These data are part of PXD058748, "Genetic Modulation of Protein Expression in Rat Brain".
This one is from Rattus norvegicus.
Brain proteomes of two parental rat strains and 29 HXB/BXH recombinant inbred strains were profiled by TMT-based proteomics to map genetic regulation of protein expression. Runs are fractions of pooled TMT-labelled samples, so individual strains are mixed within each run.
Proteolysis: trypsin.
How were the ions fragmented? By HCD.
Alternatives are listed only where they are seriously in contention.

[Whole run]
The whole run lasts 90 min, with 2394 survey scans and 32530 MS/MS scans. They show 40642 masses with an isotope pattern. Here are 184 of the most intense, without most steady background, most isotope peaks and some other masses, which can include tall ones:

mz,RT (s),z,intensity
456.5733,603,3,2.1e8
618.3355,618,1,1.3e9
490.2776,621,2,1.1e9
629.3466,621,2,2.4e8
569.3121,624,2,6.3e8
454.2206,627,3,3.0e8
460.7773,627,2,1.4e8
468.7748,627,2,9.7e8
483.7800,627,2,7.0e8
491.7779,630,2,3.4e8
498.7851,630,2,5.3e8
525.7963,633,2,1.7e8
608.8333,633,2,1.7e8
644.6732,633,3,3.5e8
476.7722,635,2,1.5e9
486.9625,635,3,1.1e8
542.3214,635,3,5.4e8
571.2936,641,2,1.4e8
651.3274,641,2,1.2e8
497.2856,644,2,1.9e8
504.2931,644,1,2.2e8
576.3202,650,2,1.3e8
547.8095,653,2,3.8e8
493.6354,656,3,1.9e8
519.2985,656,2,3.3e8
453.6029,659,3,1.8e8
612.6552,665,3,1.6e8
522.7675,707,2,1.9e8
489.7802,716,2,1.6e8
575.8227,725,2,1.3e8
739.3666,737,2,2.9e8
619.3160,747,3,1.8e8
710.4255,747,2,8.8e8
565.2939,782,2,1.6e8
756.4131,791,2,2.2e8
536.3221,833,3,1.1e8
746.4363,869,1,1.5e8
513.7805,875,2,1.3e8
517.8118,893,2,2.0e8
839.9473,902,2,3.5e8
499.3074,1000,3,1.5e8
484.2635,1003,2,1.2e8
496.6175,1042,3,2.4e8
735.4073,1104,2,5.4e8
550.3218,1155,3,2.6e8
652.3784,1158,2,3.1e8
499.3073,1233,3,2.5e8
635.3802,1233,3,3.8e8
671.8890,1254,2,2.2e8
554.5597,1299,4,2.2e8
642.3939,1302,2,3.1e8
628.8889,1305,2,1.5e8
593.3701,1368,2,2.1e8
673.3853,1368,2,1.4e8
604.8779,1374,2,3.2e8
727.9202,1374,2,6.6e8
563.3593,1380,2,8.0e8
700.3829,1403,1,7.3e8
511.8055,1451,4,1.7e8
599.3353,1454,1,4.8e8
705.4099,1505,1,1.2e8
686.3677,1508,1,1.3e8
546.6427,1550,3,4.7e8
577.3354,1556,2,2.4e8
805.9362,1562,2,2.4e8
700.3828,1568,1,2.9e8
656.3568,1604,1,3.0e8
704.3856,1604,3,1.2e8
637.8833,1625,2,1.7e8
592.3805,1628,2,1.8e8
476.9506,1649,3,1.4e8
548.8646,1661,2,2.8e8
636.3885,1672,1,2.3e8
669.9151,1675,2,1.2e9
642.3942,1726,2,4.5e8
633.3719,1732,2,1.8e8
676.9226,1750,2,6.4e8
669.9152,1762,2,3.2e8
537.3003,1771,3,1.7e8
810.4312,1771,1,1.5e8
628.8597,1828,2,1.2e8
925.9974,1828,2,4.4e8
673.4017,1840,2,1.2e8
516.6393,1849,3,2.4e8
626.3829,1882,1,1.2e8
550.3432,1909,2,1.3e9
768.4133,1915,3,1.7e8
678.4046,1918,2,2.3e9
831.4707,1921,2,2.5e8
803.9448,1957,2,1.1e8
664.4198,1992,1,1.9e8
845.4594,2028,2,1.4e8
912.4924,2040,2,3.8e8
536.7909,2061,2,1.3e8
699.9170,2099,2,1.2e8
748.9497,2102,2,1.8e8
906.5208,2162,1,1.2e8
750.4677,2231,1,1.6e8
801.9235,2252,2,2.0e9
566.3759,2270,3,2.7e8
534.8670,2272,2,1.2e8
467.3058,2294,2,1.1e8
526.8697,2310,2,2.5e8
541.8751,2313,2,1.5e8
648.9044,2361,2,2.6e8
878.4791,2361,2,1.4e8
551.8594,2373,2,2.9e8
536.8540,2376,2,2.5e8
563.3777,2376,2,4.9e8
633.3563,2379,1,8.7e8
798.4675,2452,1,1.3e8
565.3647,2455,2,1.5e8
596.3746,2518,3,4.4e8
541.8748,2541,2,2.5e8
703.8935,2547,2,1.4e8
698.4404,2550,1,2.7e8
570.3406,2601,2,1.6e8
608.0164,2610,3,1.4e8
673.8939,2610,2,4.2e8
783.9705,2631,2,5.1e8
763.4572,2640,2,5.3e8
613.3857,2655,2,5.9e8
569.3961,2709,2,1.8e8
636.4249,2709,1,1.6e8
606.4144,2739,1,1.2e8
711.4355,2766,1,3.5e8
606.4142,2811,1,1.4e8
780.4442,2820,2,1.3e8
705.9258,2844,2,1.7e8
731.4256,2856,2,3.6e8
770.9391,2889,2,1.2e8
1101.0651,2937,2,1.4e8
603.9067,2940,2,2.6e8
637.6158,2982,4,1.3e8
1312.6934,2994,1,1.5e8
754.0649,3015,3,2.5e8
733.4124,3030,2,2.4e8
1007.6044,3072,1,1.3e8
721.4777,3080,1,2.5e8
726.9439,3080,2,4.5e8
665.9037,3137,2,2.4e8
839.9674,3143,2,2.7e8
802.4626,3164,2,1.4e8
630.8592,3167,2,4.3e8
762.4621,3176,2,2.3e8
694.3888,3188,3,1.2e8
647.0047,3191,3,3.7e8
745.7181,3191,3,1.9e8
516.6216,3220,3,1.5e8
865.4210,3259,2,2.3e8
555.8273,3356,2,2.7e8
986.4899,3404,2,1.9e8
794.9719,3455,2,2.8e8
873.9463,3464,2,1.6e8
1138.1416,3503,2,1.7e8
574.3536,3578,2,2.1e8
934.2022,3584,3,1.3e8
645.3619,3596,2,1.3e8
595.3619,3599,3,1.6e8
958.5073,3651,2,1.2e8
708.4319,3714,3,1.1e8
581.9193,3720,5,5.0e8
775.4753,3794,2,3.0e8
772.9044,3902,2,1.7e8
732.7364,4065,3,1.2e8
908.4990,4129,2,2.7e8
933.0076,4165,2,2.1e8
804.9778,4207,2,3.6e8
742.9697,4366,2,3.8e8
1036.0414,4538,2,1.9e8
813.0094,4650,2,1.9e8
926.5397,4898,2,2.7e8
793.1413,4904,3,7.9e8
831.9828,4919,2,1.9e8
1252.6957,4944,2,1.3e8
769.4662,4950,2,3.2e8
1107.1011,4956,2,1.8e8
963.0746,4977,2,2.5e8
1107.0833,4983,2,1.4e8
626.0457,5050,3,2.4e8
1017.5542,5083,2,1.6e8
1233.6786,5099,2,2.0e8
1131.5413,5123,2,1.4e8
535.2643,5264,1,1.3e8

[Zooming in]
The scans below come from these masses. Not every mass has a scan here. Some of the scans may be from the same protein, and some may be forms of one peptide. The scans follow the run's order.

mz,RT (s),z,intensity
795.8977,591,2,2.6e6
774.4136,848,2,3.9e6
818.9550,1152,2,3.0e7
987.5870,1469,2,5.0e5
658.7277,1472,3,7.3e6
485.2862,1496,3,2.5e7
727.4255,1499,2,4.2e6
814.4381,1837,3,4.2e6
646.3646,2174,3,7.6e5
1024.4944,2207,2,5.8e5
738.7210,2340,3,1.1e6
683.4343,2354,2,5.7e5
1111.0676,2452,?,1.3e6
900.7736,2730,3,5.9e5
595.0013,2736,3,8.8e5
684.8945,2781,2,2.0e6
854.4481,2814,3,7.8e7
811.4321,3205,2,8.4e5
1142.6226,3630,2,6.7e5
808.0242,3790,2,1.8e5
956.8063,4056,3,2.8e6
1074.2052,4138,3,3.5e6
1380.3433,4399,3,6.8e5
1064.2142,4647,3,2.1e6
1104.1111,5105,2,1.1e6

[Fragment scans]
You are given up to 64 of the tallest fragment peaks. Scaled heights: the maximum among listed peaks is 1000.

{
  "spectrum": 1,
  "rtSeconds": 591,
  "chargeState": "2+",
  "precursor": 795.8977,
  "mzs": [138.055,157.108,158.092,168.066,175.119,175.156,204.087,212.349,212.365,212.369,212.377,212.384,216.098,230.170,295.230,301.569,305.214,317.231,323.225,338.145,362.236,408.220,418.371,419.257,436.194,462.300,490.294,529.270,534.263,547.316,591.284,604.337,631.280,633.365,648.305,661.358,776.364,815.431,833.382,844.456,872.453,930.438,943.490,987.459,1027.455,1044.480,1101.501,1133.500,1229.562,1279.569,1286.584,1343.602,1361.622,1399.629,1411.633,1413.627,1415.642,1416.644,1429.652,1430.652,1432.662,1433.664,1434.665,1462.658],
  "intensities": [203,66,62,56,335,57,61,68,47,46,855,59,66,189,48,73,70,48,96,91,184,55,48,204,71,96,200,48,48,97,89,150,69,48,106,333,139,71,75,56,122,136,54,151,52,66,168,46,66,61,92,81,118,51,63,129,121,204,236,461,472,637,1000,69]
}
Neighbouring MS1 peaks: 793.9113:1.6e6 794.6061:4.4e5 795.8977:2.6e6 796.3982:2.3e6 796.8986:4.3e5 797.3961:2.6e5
Best hit: [TMTpro]-GGAGGGPGGAGGGSSQR, 99%
Source protein: Phosphofurin acidic cluster sorting protein 1 (Pacs1, O88588)
Fragment matches:
mz,ion
175.119,y1
661.358,b6
419.257,b2
490.294,b3
362.236,b1
1101.501,y14
987.459,y12
604.337,b5
776.364,y9
930.438,y11
872.453,b9
648.305,y7
547.316,b4
462.300,a3
591.284,y6
833.382,y10
815.431,b8
305.214,tag ion
631.280,y7-NH3
1229.562,y16
1044.480,y13
157.108,y1-H2O
158.092,y1-NH3
844.456,a9
943.490,b10
1027.455,y13-NH3
534.263,y5
633.365,a6

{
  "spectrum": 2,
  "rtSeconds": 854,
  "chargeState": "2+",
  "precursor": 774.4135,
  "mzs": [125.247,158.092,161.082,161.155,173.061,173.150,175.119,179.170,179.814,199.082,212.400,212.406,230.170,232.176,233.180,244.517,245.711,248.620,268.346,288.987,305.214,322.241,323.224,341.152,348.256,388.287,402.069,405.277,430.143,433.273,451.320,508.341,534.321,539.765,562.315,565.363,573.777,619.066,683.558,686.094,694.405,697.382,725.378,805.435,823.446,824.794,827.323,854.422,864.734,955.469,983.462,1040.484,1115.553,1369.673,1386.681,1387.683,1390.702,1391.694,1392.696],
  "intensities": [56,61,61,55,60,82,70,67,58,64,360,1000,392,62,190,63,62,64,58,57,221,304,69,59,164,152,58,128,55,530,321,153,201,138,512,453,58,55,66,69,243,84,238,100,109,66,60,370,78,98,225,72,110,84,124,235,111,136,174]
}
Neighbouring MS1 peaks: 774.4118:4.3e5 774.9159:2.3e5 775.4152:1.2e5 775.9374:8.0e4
Best hit: [TMTpro]-QEYEEGGK[TMTpro], 99%
Source protein: Actin-like protein 6B (Actl6b, P86173)
Fragment matches:
mz,ion
433.273,b1
562.315,b2
565.363,y3
854.422,b4
451.320,y1
694.405,y4
725.378,b3
983.462,b5
305.214,tag ion
534.321,a2
508.341,y2
405.277,a1
1115.553,y7
823.446,y5
805.435,y5-H2O
955.469,a5
697.382,a3
1040.484,b6

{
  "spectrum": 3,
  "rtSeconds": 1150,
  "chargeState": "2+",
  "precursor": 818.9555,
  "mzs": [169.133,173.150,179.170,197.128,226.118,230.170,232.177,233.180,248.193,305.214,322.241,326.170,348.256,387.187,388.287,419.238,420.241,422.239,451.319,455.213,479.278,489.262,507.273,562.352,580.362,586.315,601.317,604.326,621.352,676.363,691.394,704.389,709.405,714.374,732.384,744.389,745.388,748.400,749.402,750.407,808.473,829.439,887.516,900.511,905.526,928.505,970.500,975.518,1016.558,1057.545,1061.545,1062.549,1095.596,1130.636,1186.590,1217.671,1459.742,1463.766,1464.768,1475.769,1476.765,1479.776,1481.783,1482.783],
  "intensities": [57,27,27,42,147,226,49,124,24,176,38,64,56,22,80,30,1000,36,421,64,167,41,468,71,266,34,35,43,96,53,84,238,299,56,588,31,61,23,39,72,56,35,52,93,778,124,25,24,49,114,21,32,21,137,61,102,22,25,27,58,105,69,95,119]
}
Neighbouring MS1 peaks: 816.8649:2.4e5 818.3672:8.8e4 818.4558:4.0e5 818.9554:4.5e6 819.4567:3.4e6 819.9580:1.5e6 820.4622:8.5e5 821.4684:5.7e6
Best hit: [TMTpro]-DSPQPVEEK[TMTpro], 99%
Source protein: RCG37273, isoform CRA_a (Uqcc1, M0RAB6)
Fragment matches:
mz,ion
420.241,b1
905.526,y5
732.384,b4
507.273,b2
451.319,y1
709.405,y3
580.362,y2
704.389,a4
305.214,tag ion
479.278,a2
226.118,internal PQ
1130.636,y7
928.505,b6
1057.545,b7
1217.671,y8
900.511,a6
691.394,y3-H2O
562.352,y2-H2O
455.213,internal PVEE
326.170,internal PVE
1186.590,b8
169.133,internal PV-CO
808.473,y4
714.374,b4-H2O
887.516,y5-H2O
1016.558,y6-NH3
604.326,b3
197.128,internal PV
489.262,b2-H2O
422.239,internal PQPV
829.439,b5
586.315,b3-H2O

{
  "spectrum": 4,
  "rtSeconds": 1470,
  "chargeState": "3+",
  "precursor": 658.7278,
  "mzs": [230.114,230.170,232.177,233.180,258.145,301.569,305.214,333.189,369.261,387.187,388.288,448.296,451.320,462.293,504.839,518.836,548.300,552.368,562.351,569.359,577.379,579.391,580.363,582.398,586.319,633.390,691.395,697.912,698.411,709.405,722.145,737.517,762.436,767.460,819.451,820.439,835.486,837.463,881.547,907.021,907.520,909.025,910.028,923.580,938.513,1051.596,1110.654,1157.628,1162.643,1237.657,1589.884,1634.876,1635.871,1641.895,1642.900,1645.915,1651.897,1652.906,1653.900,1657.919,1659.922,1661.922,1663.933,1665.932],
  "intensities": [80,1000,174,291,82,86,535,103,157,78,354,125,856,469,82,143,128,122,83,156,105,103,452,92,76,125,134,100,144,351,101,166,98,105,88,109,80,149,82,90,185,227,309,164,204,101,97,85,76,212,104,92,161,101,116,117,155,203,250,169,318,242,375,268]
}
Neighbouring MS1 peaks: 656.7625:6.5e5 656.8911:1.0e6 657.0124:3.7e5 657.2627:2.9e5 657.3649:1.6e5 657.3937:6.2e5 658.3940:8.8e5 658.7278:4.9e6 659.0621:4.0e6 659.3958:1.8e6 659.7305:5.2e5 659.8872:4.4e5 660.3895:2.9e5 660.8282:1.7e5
Best hit: [TMTpro]-K[TMTpro]GELTQEEK[TMTpro], 99%
Source protein: Ankyrin repeat and MYND domain-containing protein 2 (Ankmy2, A0A0G2K8N6)
Fragment matches:
mz,ion
451.320,y1
305.214,tag ion
462.293,b3++
580.363,y2
709.405,y3
1237.657,y8
938.513,y5
737.517,b1
923.580,b3
369.261,b1++
569.359,b5++
837.463,y4
698.411,b7++ M+1
518.836,b4++
691.395,y3-H2O
633.390,b6++
820.439,y4-NH3
1051.596,y6
697.912,b7++
762.436,b8++
819.451,y4-H2O
562.351,y2-H2O

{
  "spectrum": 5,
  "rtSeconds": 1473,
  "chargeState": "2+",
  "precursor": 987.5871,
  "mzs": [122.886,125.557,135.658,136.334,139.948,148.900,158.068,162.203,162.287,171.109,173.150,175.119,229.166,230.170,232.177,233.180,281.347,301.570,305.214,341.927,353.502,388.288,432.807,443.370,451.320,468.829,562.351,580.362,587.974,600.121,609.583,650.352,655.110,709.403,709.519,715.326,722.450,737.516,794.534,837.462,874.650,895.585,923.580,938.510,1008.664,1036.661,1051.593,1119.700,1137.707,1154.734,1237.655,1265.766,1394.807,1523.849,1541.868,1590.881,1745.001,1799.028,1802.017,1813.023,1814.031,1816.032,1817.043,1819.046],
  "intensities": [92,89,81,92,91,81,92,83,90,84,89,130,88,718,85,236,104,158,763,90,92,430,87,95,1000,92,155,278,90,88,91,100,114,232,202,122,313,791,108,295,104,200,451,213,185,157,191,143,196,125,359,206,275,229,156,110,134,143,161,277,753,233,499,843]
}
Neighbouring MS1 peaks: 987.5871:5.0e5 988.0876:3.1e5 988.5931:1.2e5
Same neutral mass as scan 4, at another charge and at about the same time. Recurring here: that scan's b3, y1, y2, y3, y4, y5, y6 and y8.
Best hit: [TMTpro]-K[TMTpro]GELTQEEK[TMTpro], 99%
Source protein: Ankyrin repeat and MYND domain-containing protein 2 (Ankmy2, A0A0G2K8N6)
Fragment matches:
mz,ion
451.320,y1
737.516,b1
305.214,tag ion
923.580,b3
1237.655,y8
837.462,y4
580.362,y2
1394.807,b7
709.403,y3
1523.849,b8
938.510,y5
1265.766,b6
709.519,a1
895.585,a3
1137.707,b5
1051.593,y6
1008.664,a4
1036.661,b4
562.351,y2-H2O
1119.700,b5-H2O
794.534,b2

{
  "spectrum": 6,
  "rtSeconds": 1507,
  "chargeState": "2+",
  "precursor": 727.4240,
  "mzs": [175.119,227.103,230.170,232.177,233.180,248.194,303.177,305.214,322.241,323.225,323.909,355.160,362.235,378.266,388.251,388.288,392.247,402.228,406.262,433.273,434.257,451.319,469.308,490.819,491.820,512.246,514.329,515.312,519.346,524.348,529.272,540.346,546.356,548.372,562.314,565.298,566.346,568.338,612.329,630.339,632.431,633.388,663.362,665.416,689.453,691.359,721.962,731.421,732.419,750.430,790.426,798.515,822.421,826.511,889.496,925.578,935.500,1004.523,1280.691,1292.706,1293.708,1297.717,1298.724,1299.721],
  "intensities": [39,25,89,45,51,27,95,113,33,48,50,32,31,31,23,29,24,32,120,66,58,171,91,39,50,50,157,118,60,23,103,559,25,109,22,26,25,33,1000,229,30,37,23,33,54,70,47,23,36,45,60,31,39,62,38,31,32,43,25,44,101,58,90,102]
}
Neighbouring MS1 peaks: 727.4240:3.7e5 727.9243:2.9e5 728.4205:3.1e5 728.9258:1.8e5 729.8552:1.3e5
Best hit: [TMTpro]-TLIGHVPEQR, 90%
Source protein: Phosphoenolpyruvate carboxykinase [GTP], mitochondrial (Pck2, F1LQJ7)
Fragment matches:
mz,ion
406.262,b1
305.214,tag ion
529.272,y4
303.177,y2
826.511,b5
519.346,b2
689.453,b4
512.246,y4-NH3
175.119,y1
822.421,y7
935.500,y8
925.578,b6
798.515,a5
378.266,a1
632.431,b3

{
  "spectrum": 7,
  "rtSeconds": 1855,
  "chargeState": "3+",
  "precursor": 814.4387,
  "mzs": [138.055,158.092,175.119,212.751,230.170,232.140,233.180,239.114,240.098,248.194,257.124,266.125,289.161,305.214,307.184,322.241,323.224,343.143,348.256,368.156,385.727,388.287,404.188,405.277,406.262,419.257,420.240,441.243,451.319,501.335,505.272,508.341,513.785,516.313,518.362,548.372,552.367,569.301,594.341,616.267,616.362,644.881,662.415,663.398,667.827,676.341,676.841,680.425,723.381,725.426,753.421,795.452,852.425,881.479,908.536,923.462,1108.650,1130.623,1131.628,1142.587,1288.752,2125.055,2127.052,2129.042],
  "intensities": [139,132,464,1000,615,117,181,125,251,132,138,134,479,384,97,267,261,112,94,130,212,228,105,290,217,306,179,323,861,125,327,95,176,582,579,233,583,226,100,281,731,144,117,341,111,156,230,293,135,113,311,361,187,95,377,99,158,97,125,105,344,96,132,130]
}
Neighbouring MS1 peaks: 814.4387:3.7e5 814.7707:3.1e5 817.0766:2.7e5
Best hit: [TMTpro]-TSTEEATEPQK[TMTpro]DEVLR, 99%
Source protein: Microtubule-associated protein 1A (Map1a, P34926)
Fragment matches:
mz,ion
516.313,y4
175.119,y1
305.214,tag ion
1288.752,y8
406.262,b1
852.425,b5
644.881,y8++
723.381,b4
158.092,y1-NH3
594.341,b3
923.462,b6

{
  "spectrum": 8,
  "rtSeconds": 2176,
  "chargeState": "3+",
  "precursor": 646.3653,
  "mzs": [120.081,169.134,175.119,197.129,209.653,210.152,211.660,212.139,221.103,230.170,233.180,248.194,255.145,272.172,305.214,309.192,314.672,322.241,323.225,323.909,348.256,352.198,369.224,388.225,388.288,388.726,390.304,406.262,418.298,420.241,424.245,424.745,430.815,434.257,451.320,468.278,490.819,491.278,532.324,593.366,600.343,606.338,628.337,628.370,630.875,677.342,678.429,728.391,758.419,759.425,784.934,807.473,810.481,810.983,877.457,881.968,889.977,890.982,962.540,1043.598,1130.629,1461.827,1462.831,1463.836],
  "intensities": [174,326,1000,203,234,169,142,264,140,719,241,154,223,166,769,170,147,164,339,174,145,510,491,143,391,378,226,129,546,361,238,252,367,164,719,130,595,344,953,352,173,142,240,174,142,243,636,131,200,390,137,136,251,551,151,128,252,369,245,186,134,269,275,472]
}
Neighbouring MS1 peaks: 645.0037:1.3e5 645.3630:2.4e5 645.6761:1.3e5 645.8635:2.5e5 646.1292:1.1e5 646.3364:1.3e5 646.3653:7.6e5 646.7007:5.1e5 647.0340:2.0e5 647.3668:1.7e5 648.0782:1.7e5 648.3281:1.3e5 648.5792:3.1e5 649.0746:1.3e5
Best hit: [TMTpro]-DQELSPREPVLPPR, 99%
Source protein: NADH dehydrogenase [ubiquinone] 1 beta subcomplex subunit 6 (Ndufb6, A6IIR1)
Fragment matches:
mz,ion
175.119,y1
305.214,tag ion
678.429,y6
352.198,y3-NH3
369.224,y3
759.425,y13++
420.241,b1
677.342,b3
255.145,y2-NH3
1043.598,y9-NH3
272.172,y2
877.457,b5
630.875,y11++
784.934,b11++
807.473,y7
728.391,b10++

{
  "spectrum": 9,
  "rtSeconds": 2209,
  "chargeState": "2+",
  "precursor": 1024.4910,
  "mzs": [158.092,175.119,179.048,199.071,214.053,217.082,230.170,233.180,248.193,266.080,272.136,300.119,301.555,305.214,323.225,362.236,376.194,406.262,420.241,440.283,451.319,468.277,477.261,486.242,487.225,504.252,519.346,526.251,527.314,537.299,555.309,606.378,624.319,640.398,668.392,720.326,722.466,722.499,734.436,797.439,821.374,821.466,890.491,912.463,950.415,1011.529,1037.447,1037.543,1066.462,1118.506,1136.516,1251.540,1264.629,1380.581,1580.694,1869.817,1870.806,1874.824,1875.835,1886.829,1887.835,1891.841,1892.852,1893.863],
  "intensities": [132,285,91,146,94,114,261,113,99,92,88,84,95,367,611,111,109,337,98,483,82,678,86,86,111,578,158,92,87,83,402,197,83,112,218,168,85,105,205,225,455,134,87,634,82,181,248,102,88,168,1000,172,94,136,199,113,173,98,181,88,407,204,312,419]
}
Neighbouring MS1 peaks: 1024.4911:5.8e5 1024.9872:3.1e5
Best hit: [TMTpro]-YSLEDVSETSEQSNR, 99%
Source protein: U5 small nuclear ribonucleoprotein TSSC4 (Tssc4, Q5XIB1)
Fragment matches:
mz,ion
1136.516,y10
468.277,b1
912.463,b5
504.252,y4
440.283,a1
821.374,y7
555.309,b2
305.214,tag ion
175.119,y1
1037.447,y9
797.439,b4
668.392,b3
1580.694,y14
1011.529,b6
1251.540,y11
1118.506,y10-H2O
720.326,y6
199.071,internal SE-H2O
1380.581,y12
158.092,y1-NH3
217.082,internal SE
640.398,a3
487.225,y4-NH3
376.194,y3
272.136,y2-NH3
527.314,a2
486.242,y4-H2O
537.299,b2-H2O
950.415,y8

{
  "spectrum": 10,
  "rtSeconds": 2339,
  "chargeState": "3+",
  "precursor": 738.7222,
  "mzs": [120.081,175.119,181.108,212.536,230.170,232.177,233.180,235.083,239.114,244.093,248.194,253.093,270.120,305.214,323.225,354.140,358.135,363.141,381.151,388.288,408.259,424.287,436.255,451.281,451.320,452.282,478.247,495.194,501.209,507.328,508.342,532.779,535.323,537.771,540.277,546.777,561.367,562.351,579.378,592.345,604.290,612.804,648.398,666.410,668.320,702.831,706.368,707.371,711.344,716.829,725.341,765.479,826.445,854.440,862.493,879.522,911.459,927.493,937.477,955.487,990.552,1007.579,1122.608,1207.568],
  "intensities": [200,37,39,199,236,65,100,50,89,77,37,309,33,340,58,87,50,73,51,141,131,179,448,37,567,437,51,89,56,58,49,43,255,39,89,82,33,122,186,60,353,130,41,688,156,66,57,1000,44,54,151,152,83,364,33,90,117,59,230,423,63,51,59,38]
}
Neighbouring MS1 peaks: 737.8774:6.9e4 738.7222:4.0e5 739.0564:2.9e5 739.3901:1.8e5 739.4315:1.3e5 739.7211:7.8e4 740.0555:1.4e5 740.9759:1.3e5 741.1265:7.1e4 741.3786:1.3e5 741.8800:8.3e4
Best hit: [TMTpro]-MVGDFTHDQNVSQK[TMTpro], 99%
Source protein: Nucleoporin 205 (Nup205, A0A8I5ZJ67)
Fragment matches:
mz,ion
707.371,b4
666.410,y3
451.320,y1
436.255,b1
955.487,b6
854.440,b5
604.290,b8++
305.214,tag ion
253.093,internal HD
535.323,b2
937.477,b6-H2O
120.081,imm F
579.378,y2
668.320,b9++
765.479,y4
725.341,b10++
408.259,a1
562.351,y2-NH3
879.522,y5
239.114,internal TH
495.194,internal HDQN
354.140,internal THD
826.445,a5
546.777,b7++
244.093,internal DQ
990.552,y6-NH3
592.345,b3
1122.608,y7
927.493,a6
507.328,a2
501.209,internal DFTH
716.829,b10-NH3++
381.151,internal HDQ
1007.579,y6
358.135,internal DQN
648.398,y3-H2O
537.771,b7-H2O++
1207.568,b8
561.367,y2-H2O
862.493,y5-NH3

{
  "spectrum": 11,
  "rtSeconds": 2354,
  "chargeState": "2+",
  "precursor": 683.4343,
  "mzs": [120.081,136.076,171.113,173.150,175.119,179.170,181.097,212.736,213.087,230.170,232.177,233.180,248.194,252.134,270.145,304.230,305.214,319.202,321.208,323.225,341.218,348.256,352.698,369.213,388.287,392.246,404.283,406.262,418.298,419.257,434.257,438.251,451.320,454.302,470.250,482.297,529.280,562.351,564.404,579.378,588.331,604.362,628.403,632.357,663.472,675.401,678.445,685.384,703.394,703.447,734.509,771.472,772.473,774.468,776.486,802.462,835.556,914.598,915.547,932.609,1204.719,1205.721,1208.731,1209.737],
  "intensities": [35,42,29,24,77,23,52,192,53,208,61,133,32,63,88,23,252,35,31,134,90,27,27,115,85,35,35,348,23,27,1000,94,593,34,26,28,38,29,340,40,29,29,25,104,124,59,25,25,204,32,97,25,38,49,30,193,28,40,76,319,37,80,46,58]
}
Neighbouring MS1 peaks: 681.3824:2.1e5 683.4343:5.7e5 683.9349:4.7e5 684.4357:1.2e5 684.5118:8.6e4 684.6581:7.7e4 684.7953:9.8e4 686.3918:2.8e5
Best hit: [TMTpro]-EPTAVLK[TMTpro], 99%
Source protein: HEAT repeat-containing protein 1 (Heatr1, M0R3U0)
Fragment matches:
mz,ion
434.257,b1
451.320,y1
406.262,a1
564.404,y2
932.609,y6
305.214,tag ion
703.394,b4
802.462,b5
663.472,y3
369.213,internal PTAV
632.357,b3
734.509,y4
270.145,internal PTA
915.547,b6
252.134,internal PTA-H2O
675.401,a4
774.468,a5
914.598,y6-H2O
171.113,internal AV
604.362,a3
482.297,internal PTAVL
835.556,y5
685.384,b4-H2O

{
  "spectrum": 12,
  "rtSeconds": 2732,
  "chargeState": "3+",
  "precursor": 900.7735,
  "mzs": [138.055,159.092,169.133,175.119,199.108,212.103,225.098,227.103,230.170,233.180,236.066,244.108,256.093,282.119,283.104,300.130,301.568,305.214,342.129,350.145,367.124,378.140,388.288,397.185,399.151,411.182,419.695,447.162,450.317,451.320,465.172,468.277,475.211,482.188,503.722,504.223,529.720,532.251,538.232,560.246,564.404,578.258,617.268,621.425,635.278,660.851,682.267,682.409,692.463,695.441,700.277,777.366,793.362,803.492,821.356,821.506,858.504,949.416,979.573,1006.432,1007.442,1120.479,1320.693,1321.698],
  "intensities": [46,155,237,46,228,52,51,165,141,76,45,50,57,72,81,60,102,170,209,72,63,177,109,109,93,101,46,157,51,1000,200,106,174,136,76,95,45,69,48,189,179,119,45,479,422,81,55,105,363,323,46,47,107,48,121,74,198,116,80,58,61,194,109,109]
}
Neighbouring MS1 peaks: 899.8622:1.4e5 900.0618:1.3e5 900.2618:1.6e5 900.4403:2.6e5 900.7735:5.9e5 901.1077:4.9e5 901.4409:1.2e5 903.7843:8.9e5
Best hit: [Acetyl]-M[Oxidation]DHSLGWQGNPVPEDGTEAGIK[TMTpro], 90%
Source protein: Septin 4 (Septin4, A0A096MJW0)
Fragment matches:
mz,ion
451.320,y1
621.425,y3
635.278,b6-CH4SO
692.463,y4
342.129,internal PED
465.172,b4-CH4SO
1120.479,b10-CH4SO
564.404,y2
378.140,b3-CH4SO
305.214,tag ion
159.092,imm W
821.356,b7-CH4SO
578.258,b5-CH4SO
949.416,b8-CH4SO
397.185,internal QGNP
1321.698,y10 M+1
1320.693,y10
399.151,internal PEDG
660.851,y10++
979.573,y7
821.506,y5
350.145,b6++
1007.442,b9-CH4SO M+1
300.130,internal QGN
1006.432,b9-CH4SO
803.492,y5-H2O

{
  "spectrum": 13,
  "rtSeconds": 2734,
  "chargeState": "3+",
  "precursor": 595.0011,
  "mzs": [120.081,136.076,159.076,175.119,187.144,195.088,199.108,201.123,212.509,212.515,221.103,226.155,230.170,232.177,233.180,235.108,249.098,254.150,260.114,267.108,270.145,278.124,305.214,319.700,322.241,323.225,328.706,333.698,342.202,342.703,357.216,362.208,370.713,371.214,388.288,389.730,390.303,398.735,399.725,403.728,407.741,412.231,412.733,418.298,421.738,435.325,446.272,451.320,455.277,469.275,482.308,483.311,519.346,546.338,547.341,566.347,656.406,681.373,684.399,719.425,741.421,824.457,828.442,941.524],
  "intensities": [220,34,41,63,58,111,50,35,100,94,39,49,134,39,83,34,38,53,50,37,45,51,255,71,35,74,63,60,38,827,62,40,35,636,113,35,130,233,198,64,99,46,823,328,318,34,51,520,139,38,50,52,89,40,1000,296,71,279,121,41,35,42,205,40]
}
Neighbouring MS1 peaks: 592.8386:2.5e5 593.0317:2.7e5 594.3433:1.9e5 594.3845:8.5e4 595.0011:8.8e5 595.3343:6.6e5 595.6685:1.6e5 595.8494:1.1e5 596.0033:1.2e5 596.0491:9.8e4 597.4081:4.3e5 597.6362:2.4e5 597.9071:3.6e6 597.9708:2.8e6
Best hit: [TMTpro]-LEHGTLFDDK[TMTpro], 99%
Source protein: SET binding factor 2 (Sbf2, A0A8I6A009)
Fragment matches:
mz,ion
547.341,b2
342.703,b3++
412.733,b5-H2O++
371.214,b4++
451.320,y1
418.298,b1
421.738,b5++
566.347,y2
681.373,y3
305.214,tag ion
120.081,imm F
828.442,y4
390.303,a1
684.399,b3
195.088,internal HG
519.346,a2
656.406,a3
333.698,b3-H2O++
824.457,b5-H2O
159.076,internal GT
941.524,y5
362.208,b4-H2O++
469.275,b6-H2O++
249.098,internal EH-H2O
267.108,internal EH
741.421,b4

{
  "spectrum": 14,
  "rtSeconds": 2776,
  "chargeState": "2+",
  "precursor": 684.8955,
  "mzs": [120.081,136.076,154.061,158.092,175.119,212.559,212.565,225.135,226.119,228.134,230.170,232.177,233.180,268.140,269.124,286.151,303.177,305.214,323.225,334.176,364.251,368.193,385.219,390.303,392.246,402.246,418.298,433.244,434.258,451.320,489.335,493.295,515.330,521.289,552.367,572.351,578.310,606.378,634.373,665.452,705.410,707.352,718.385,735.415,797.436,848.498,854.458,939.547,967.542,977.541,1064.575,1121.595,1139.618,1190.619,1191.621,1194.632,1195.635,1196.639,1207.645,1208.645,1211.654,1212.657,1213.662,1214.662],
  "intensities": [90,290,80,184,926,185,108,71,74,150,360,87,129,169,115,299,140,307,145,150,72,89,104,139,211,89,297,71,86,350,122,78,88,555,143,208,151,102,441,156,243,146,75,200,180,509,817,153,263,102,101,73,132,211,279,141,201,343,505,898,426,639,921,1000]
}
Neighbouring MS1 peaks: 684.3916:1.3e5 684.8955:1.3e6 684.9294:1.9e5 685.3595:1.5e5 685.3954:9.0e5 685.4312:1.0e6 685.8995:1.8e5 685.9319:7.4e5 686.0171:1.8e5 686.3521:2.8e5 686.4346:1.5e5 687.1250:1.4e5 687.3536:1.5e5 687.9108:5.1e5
Best hit: [TMTpro]-SEIYGLVQR, 99%
Source protein: Rho guanine nucleotide exchange factor 12 (Arhgef12, Q5BMA6)
Fragment matches:
mz,ion
175.119,y1
854.458,b5
521.289,b2
848.498,y7
634.373,b3
305.214,tag ion
286.151,y2-NH3
136.076,imm Y
967.542,b6
392.246,b1
572.351,y5
735.415,y6
158.092,y1-NH3
797.436,b4
939.547,a6
334.176,internal IYG
303.177,y2
385.219,y3-NH3
606.378,a3
977.541,y8
402.246,y3
515.330,y4
493.295,a2
718.385,y6-NH3
364.251,a1
433.244,internal YGLV

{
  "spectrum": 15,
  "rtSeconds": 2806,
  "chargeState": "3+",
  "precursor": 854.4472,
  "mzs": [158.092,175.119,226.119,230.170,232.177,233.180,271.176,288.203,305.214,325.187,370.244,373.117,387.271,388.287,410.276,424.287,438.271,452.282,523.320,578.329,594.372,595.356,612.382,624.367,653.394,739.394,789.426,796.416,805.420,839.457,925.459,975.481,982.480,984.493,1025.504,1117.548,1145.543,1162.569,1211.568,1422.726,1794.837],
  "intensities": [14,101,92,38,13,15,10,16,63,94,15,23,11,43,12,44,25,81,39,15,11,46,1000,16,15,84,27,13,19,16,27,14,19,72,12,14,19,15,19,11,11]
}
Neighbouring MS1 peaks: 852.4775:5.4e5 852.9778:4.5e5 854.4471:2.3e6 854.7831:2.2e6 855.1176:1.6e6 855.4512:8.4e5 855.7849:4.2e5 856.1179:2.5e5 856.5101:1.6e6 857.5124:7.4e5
Best hit: [TMTpro]-FATDGEGYK[TMTpro]PC[Carbamidomethyl]DPQVIR, 99%
Source protein: Spectrin beta chain (Sptbn1, A6JQC5)
Fragment matches:
mz,ion
612.382,y5
175.119,y1
325.187,internal PQV
226.119,internal PQ
739.394,b4
452.282,b1
984.493,y8
305.214,tag ion
595.356,y5-NH3
424.287,a1
523.320,b2
925.459,b6
789.426,b9++
438.271,internal PQVI
373.117,internal PC[Carbamidomethyl]D
805.420,internal K[TMTpro]PC[Carbamidomethyl]D
982.480,b7
1145.543,b8
288.203,y2
624.367,b3
370.244,y3-NH3
653.394,internal GYK[TMTpro]
158.092,y1-NH3
975.481,b12++
1117.548,a8
796.416,b5
387.271,y3
271.176,y2-NH3

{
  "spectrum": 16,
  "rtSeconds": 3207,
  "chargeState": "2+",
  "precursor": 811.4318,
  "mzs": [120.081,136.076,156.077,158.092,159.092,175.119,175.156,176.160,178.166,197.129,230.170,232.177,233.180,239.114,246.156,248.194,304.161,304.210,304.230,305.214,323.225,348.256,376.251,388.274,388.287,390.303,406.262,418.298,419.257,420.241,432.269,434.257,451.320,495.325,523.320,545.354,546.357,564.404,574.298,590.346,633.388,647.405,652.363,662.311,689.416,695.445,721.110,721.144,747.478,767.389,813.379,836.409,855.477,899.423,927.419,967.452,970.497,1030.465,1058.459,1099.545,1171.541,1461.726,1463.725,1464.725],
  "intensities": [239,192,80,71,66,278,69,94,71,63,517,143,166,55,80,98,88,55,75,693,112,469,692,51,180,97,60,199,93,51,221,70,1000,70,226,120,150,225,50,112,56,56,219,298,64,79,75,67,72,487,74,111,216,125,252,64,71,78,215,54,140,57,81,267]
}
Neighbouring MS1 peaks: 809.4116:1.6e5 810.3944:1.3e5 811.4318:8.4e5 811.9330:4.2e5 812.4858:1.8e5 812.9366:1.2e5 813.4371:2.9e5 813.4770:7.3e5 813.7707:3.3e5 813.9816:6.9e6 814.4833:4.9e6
Best hit: [TMTpro]-AFEDC[Carbamidomethyl]MLK[TMTpro], 99%
Source protein: Ectonucleoside triphosphate diphosphohydrolase 3 (Entpd3, A0A0G2K5S7)
Fragment matches:
mz,ion
451.320,y1
305.214,tag ion
376.251,b1
767.389,b4
348.256,a1
927.419,b5
120.081,imm F
523.320,b2
564.404,y2
652.363,b3
855.477,y4
1058.459,b6
1171.541,b7
899.423,a5
695.445,y3
1030.465,a6
970.497,y5
495.325,a2
1099.545,y6

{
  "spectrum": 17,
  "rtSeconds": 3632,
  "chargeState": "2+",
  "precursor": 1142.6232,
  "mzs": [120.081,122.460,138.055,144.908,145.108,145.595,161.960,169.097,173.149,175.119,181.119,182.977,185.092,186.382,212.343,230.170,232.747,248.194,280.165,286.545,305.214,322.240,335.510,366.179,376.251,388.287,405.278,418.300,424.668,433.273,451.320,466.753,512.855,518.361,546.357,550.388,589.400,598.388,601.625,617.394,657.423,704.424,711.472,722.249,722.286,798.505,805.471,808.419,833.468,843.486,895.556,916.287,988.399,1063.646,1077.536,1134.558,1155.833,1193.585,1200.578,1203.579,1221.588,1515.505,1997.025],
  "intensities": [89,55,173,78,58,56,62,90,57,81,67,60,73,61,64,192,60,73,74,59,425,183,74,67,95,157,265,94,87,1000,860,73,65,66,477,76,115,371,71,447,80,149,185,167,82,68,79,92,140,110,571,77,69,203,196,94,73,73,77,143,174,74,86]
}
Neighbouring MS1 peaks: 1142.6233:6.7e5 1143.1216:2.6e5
Best hit: [TMTpro]-QLASEEDGSPAPSLFK[TMTpro], 99%
Source protein: Conserved oligomeric Golgi complex subunit 1 (Cog1, A0A8I6AFV4)
Fragment matches:
mz,ion
433.273,b1
451.320,y1
895.556,y5
546.357,b2
617.394,b3
305.214,tag ion
598.388,y2
405.278,a1
1063.646,y7
1077.536,b7
711.472,y3
1221.588,b9
704.424,b4
1203.579,b9-H2O
833.468,b5
589.400,a3
1134.558,b8
169.097,internal PA
120.081,imm F
805.471,a5
185.092,internal SP
798.505,y4
518.361,a2

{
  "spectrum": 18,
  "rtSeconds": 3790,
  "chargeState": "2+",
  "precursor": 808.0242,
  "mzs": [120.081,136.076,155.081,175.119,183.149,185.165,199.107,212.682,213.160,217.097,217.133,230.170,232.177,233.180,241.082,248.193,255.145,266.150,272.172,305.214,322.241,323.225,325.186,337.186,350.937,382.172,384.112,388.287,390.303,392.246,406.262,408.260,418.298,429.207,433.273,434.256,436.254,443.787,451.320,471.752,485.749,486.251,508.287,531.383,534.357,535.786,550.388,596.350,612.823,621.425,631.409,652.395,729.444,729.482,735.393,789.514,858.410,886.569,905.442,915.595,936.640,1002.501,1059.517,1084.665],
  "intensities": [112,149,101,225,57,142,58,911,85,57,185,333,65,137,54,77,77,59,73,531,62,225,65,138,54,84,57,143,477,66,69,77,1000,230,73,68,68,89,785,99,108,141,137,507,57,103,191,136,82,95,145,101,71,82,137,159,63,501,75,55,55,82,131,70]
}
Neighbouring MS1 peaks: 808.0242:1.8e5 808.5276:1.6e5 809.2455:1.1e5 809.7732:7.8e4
Best hit: [TMTpro]-ILPTPPAAVK[TMTpro], 99%
Source protein: Inositol hexakisphosphate and diphosphoinositol-pentakisphosphate kinase (Ppip5k2, A0ABK0LQY2)
Fragment matches:
mz,ion
418.298,b1
451.320,y1
305.214,tag ion
531.383,b2
886.569,y6
390.303,a1
550.388,y2
789.514,y5
337.186,internal PPAA
621.425,y3
443.787,y6++
729.482,b4
1084.665,y8
436.254,internal PPAAV
266.150,internal PPA

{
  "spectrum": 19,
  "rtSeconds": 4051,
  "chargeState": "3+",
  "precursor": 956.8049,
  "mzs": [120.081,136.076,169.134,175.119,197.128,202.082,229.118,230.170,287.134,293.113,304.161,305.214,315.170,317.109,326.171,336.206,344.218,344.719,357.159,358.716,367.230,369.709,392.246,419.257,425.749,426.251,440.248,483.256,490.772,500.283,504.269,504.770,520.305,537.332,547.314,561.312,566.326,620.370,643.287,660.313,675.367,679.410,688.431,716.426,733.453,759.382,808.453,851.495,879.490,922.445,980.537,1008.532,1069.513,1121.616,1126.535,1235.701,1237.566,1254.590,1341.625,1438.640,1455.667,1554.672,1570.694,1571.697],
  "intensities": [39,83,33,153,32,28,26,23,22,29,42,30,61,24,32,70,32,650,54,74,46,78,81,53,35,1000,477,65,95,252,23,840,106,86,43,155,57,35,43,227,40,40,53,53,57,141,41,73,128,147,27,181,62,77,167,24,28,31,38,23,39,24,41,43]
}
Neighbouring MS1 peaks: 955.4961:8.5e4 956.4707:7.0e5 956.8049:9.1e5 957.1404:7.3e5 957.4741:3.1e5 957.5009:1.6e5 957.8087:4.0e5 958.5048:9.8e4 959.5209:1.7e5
Best hit: [TMTpro]-SQM[Oxidation]IYEIIDNSQGFYVC[Carbamidomethyl]PVER, 99%
Source protein: Phosphoserine aminotransferase (Psat1, A0A0G2KAC0)
Fragment matches:
mz,ion
500.283,y4
660.313,y5
1008.532,b6-CH4SO
1126.535,y9
175.119,y1
922.445,y7
759.382,y6
879.490,b5-CH4SO
520.305,b2
136.076,imm Y
392.246,b1
1121.616,b7-CH4SO
483.256,y4-NH3
1069.513,y8
357.159,internal VC[Carbamidomethyl]P
716.426,b4-CH4SO
643.287,y5-NH3
1571.697,y13 M+1
304.161,y2
1570.694,y13
1455.667,y12
120.081,imm F
1341.625,y11
326.171,internal PVE
1254.590,y10
305.214,tag ion
1237.566,y10-NH3
317.109,internal DNS
1438.640,y12-NH3
287.134,y2-NH3

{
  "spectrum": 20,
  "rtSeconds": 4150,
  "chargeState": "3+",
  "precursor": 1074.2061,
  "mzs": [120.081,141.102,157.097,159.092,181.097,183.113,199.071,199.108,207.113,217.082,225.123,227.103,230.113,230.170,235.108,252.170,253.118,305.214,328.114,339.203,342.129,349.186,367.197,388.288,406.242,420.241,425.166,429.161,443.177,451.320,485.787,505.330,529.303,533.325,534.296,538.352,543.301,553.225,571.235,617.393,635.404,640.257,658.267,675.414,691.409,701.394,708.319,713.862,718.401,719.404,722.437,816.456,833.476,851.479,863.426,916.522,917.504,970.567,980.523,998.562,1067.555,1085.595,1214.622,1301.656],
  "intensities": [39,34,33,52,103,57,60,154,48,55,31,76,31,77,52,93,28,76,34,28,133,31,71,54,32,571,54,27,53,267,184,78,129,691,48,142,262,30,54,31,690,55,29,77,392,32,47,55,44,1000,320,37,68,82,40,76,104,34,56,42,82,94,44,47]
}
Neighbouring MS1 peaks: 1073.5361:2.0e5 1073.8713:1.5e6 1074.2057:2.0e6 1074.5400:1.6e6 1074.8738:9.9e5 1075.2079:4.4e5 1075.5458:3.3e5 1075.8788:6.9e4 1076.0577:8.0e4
Best hit: [TMTpro]-DLWPM[Oxidation]VSPEDTQSLSFSEESPSK[TMTpro], 90%
Source protein: Microtubule-associated protein 1A (Map1a, P34926)
Fragment matches:
mz,ion
719.404,b3
533.325,b2
635.404,y3
420.241,b1
691.409,a3
722.437,y4
451.320,y1
199.108,internal PE-CO
538.352,y2
342.129,internal PED
1085.595,b7-CH4SO
1067.555,y7
851.479,y5
505.330,a2
305.214,tag ion
227.103,internal PE
833.476,y5-H2O
199.071,internal DT-H2O
980.523,y6
217.082,internal DT
571.235,internal PEDTQ
443.177,internal PEDT
159.092,imm W
235.108,internal SF
207.113,internal SF-CO
1301.656,y9
1214.622,y8
998.562,b6-CH4SO
120.081,imm F
816.456,b4
701.394,b3-H2O
617.393,y3-H2O
230.113,internal TQ
658.267,internal PEDTQS
429.161,internal SPED

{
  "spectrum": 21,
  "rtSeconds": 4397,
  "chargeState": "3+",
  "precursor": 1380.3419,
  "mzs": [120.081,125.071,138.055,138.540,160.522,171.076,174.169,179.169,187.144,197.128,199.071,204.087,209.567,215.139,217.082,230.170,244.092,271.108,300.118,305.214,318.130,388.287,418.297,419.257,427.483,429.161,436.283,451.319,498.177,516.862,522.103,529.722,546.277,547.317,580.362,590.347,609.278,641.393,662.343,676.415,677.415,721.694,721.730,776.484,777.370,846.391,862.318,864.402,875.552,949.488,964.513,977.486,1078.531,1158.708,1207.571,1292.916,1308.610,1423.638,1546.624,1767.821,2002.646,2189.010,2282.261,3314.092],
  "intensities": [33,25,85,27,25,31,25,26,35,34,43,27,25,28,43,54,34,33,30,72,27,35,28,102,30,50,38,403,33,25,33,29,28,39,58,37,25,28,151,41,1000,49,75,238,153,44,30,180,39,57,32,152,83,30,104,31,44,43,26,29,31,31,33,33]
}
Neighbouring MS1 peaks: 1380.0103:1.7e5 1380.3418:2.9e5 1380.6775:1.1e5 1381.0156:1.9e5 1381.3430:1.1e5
Best hit: [TMTpro]-NQDDSLTETDTLEITDQDM[Oxidation]FGDASTSLVVPEK[TMTpro], 90%
Source protein: Phosphofurin acidic cluster sorting protein 1 (Pacs1, O88588)
Fragment matches:
mz,ion
677.415,y3
451.319,y1
776.484,y4
864.402,b5
777.370,b4
977.486,b6
662.343,b3
1207.571,b8
419.257,b1
1078.531,b7
305.214,tag ion
580.362,y2
949.488,y15-H2O++
846.391,b5-H2O
199.071,internal TD-H2O
217.082,internal TD
1423.638,b10
547.317,b2
875.552,y5
187.144,internal LT-CO
197.128,internal VP
244.092,internal QD
120.081,imm F
1158.708,y8-H2O
300.118,internal TDT-H2O
215.139,internal LT
318.130,internal TDT

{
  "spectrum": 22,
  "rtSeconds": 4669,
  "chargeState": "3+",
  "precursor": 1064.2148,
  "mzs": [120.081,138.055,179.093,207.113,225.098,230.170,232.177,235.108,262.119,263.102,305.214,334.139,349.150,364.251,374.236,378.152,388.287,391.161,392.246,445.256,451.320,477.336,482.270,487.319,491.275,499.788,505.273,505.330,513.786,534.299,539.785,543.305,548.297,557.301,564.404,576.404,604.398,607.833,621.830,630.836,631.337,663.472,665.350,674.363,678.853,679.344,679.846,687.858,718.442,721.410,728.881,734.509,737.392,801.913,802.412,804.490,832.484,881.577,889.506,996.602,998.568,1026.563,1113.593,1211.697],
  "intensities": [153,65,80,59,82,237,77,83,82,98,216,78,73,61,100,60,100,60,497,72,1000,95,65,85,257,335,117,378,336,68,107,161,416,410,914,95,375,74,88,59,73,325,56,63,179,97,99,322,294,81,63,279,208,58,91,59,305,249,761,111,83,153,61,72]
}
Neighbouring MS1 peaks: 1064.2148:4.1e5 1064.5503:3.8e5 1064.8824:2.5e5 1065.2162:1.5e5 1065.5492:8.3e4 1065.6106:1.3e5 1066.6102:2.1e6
Best hit: [TMTpro]-SIVNNGHSFNVEFDDSQDFAVLK[TMTpro], 99%
Source protein: Carbonic anhydrase 2 (Ca2, P27139)
Fragment matches:
mz,ion
451.320,y1
564.404,y2
889.506,b6
392.246,b1
548.297,b8-H2O++
557.301,b8++
505.330,b2
604.398,b3
513.786,b7++
663.472,y3
687.858,b10++
832.484,b5
718.442,b4
734.509,y4
881.577,y5
305.214,tag ion
737.392,b11++
678.853,b10-H2O++
1026.563,b7
120.081,imm F
505.273,b7-NH3++
996.602,y6
679.846,b10-NH3++ M+1
263.102,internal FD
679.344,b10-NH3++
576.404,a3
477.336,a2
802.412,b12++ M+1
621.830,b9-H2O++
487.319,b2-H2O
998.568,a7
235.108,internal SF
262.119,internal FN
225.098,internal HS
334.139,internal DFA
631.337,b9++ M+1
349.150,internal SFN
1211.697,y8
728.881,b11-NH3++
1113.593,b8
364.251,a1
391.161,internal QDF
804.490,a5
630.836,b9++
207.113,internal SF-CO
801.913,b12++

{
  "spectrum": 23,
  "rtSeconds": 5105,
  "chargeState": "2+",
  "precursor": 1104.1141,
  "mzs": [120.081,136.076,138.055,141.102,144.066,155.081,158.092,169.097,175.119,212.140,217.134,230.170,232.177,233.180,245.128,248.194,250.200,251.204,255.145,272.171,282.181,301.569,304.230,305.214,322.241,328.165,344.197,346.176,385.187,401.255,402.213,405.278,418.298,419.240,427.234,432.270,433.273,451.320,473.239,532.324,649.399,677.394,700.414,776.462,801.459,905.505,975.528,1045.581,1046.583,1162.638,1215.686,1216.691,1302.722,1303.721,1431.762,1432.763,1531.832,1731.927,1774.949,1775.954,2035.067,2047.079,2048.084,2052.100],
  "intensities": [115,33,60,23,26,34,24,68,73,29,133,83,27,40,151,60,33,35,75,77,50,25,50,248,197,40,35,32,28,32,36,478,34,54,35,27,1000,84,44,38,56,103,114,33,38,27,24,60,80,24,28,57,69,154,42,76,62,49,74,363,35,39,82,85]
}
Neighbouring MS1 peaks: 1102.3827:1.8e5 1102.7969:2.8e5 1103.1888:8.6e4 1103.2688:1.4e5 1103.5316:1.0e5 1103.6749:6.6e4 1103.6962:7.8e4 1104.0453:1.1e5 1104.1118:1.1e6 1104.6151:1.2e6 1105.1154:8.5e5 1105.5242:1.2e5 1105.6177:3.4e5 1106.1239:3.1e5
Best hit: [TMTpro]-QPFVESLGPFTPAIFPR, 99%
Source protein: Angiotensinogen (Agt, P01015)
Fragment matches:
mz,ion
433.273,b1
405.278,a1
305.214,tag ion
245.128,internal PF
217.134,internal PF-CO
120.081,imm F
700.414,y6
677.394,b3
272.171,y2
255.145,y2-NH3
1774.949,y16
175.119,y1
1302.722,y12
169.097,internal PA
1045.581,y9
649.399,a3
419.240,y3
282.181,internal PAI
473.239,internal PFVE
1431.762,y13
328.165,internal PFT-H2O
532.324,y4
801.459,y7
402.213,y3-NH3
344.197,internal PFV
155.081,internal GP
776.462,b4
346.176,internal PFT
1215.686,y11
905.505,b5
1162.638,b8
158.092,y1-NH3
141.102,internal PA-CO

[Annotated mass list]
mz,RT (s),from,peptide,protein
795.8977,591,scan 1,[TMTpro]-GGAGGGPGGAGGGSSQR,Pacs1
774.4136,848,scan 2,[TMTpro]-QEYEEGGK[TMTpro],Actl6b
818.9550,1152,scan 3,[TMTpro]-DSPQPVEEK[TMTpro],Uqcc1
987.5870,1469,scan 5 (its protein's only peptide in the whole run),[TMTpro]-K[TMTpro]GELTQEEK[TMTpro],Ankmy2 (rests on one peptide)
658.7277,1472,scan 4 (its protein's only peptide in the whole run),[TMTpro]-K[TMTpro]GELTQEEK[TMTpro],Ankmy2 (rests on one peptide)
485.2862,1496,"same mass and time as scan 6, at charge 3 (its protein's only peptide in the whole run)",[TMTpro]-TLIGHVPEQR,Pck2 (rests on one peptide)
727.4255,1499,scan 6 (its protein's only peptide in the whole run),[TMTpro]-TLIGHVPEQR,Pck2 (rests on one peptide)
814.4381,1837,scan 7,[TMTpro]-TSTEEATEPQK[TMTpro]DEVLR,Map1a
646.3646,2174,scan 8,[TMTpro]-DQELSPREPVLPPR,Ndufb6
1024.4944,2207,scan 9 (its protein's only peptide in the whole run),[TMTpro]-YSLEDVSETSEQSNR,Tssc4 (rests on one peptide)
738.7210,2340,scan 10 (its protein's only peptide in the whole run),[TMTpro]-MVGDFTHDQNVSQK[TMTpro],Nup205 (rests on one peptide)
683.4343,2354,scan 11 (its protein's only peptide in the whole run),[TMTpro]-EPTAVLK[TMTpro],Heatr1 (rests on one peptide)
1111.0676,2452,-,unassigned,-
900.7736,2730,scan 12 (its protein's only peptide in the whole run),[Acetyl]-M[Oxidation]DHSLGWQGNPVPEDGTEAGIK[TMTpro],Septin4 (rests on one peptide)
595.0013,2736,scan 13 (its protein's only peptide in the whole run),[TMTpro]-LEHGTLFDDK[TMTpro],Sbf2 (rests on one peptide)
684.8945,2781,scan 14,[TMTpro]-SEIYGLVQR,Arhgef12
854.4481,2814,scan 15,[TMTpro]-FATDGEGYK[TMTpro]PC[Carbamidomethyl]DPQVIR,Sptbn1
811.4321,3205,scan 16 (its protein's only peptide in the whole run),[TMTpro]-AFEDC[Carbamidomethyl]MLK[TMTpro],Entpd3 (rests on one peptide)
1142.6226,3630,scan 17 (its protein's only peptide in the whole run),[TMTpro]-QLASEEDGSPAPSLFK[TMTpro],Cog1 (rests on one peptide)
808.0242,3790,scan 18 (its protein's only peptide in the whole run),[TMTpro]-ILPTPPAAVK[TMTpro],Ppip5k2 (rests on one peptide)
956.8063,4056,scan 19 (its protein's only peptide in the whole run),[TMTpro]-SQM[Oxidation]IYEIIDNSQGFYVC[Carbamidomethyl]PVER,Psat1 (rests on one peptide)
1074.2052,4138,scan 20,[TMTpro]-DLWPM[Oxidation]VSPEDTQSLSFSEESPSK[TMTpro],Map1a
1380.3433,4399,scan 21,[TMTpro]-NQDDSLTETDTLEITDQDM[Oxidation]FGDASTSLVVPEK[TMTpro],Pacs1
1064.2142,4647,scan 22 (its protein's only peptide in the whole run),[TMTpro]-SIVNNGHSFNVEFDDSQDFAVLK[TMTpro],Ca2 (rests on one peptide)
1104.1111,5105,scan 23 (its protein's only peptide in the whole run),[TMTpro]-QPFVESLGPFTPAIFPR,Agt (rests on one peptide)

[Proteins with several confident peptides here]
- Scans 1 and 21: 2 peptides of Phosphofurin acidic cluster sorting protein 1 (Pacs1, O88588). These scans cover residues 5-21 and 445-476 of its 961 residues.
- Scans 7 and 20: 2 peptides of Microtubule-associated protein 1A (Map1a, P34926). These scans cover residues 1112-1127 and 1172-1194 of its 2774 residues.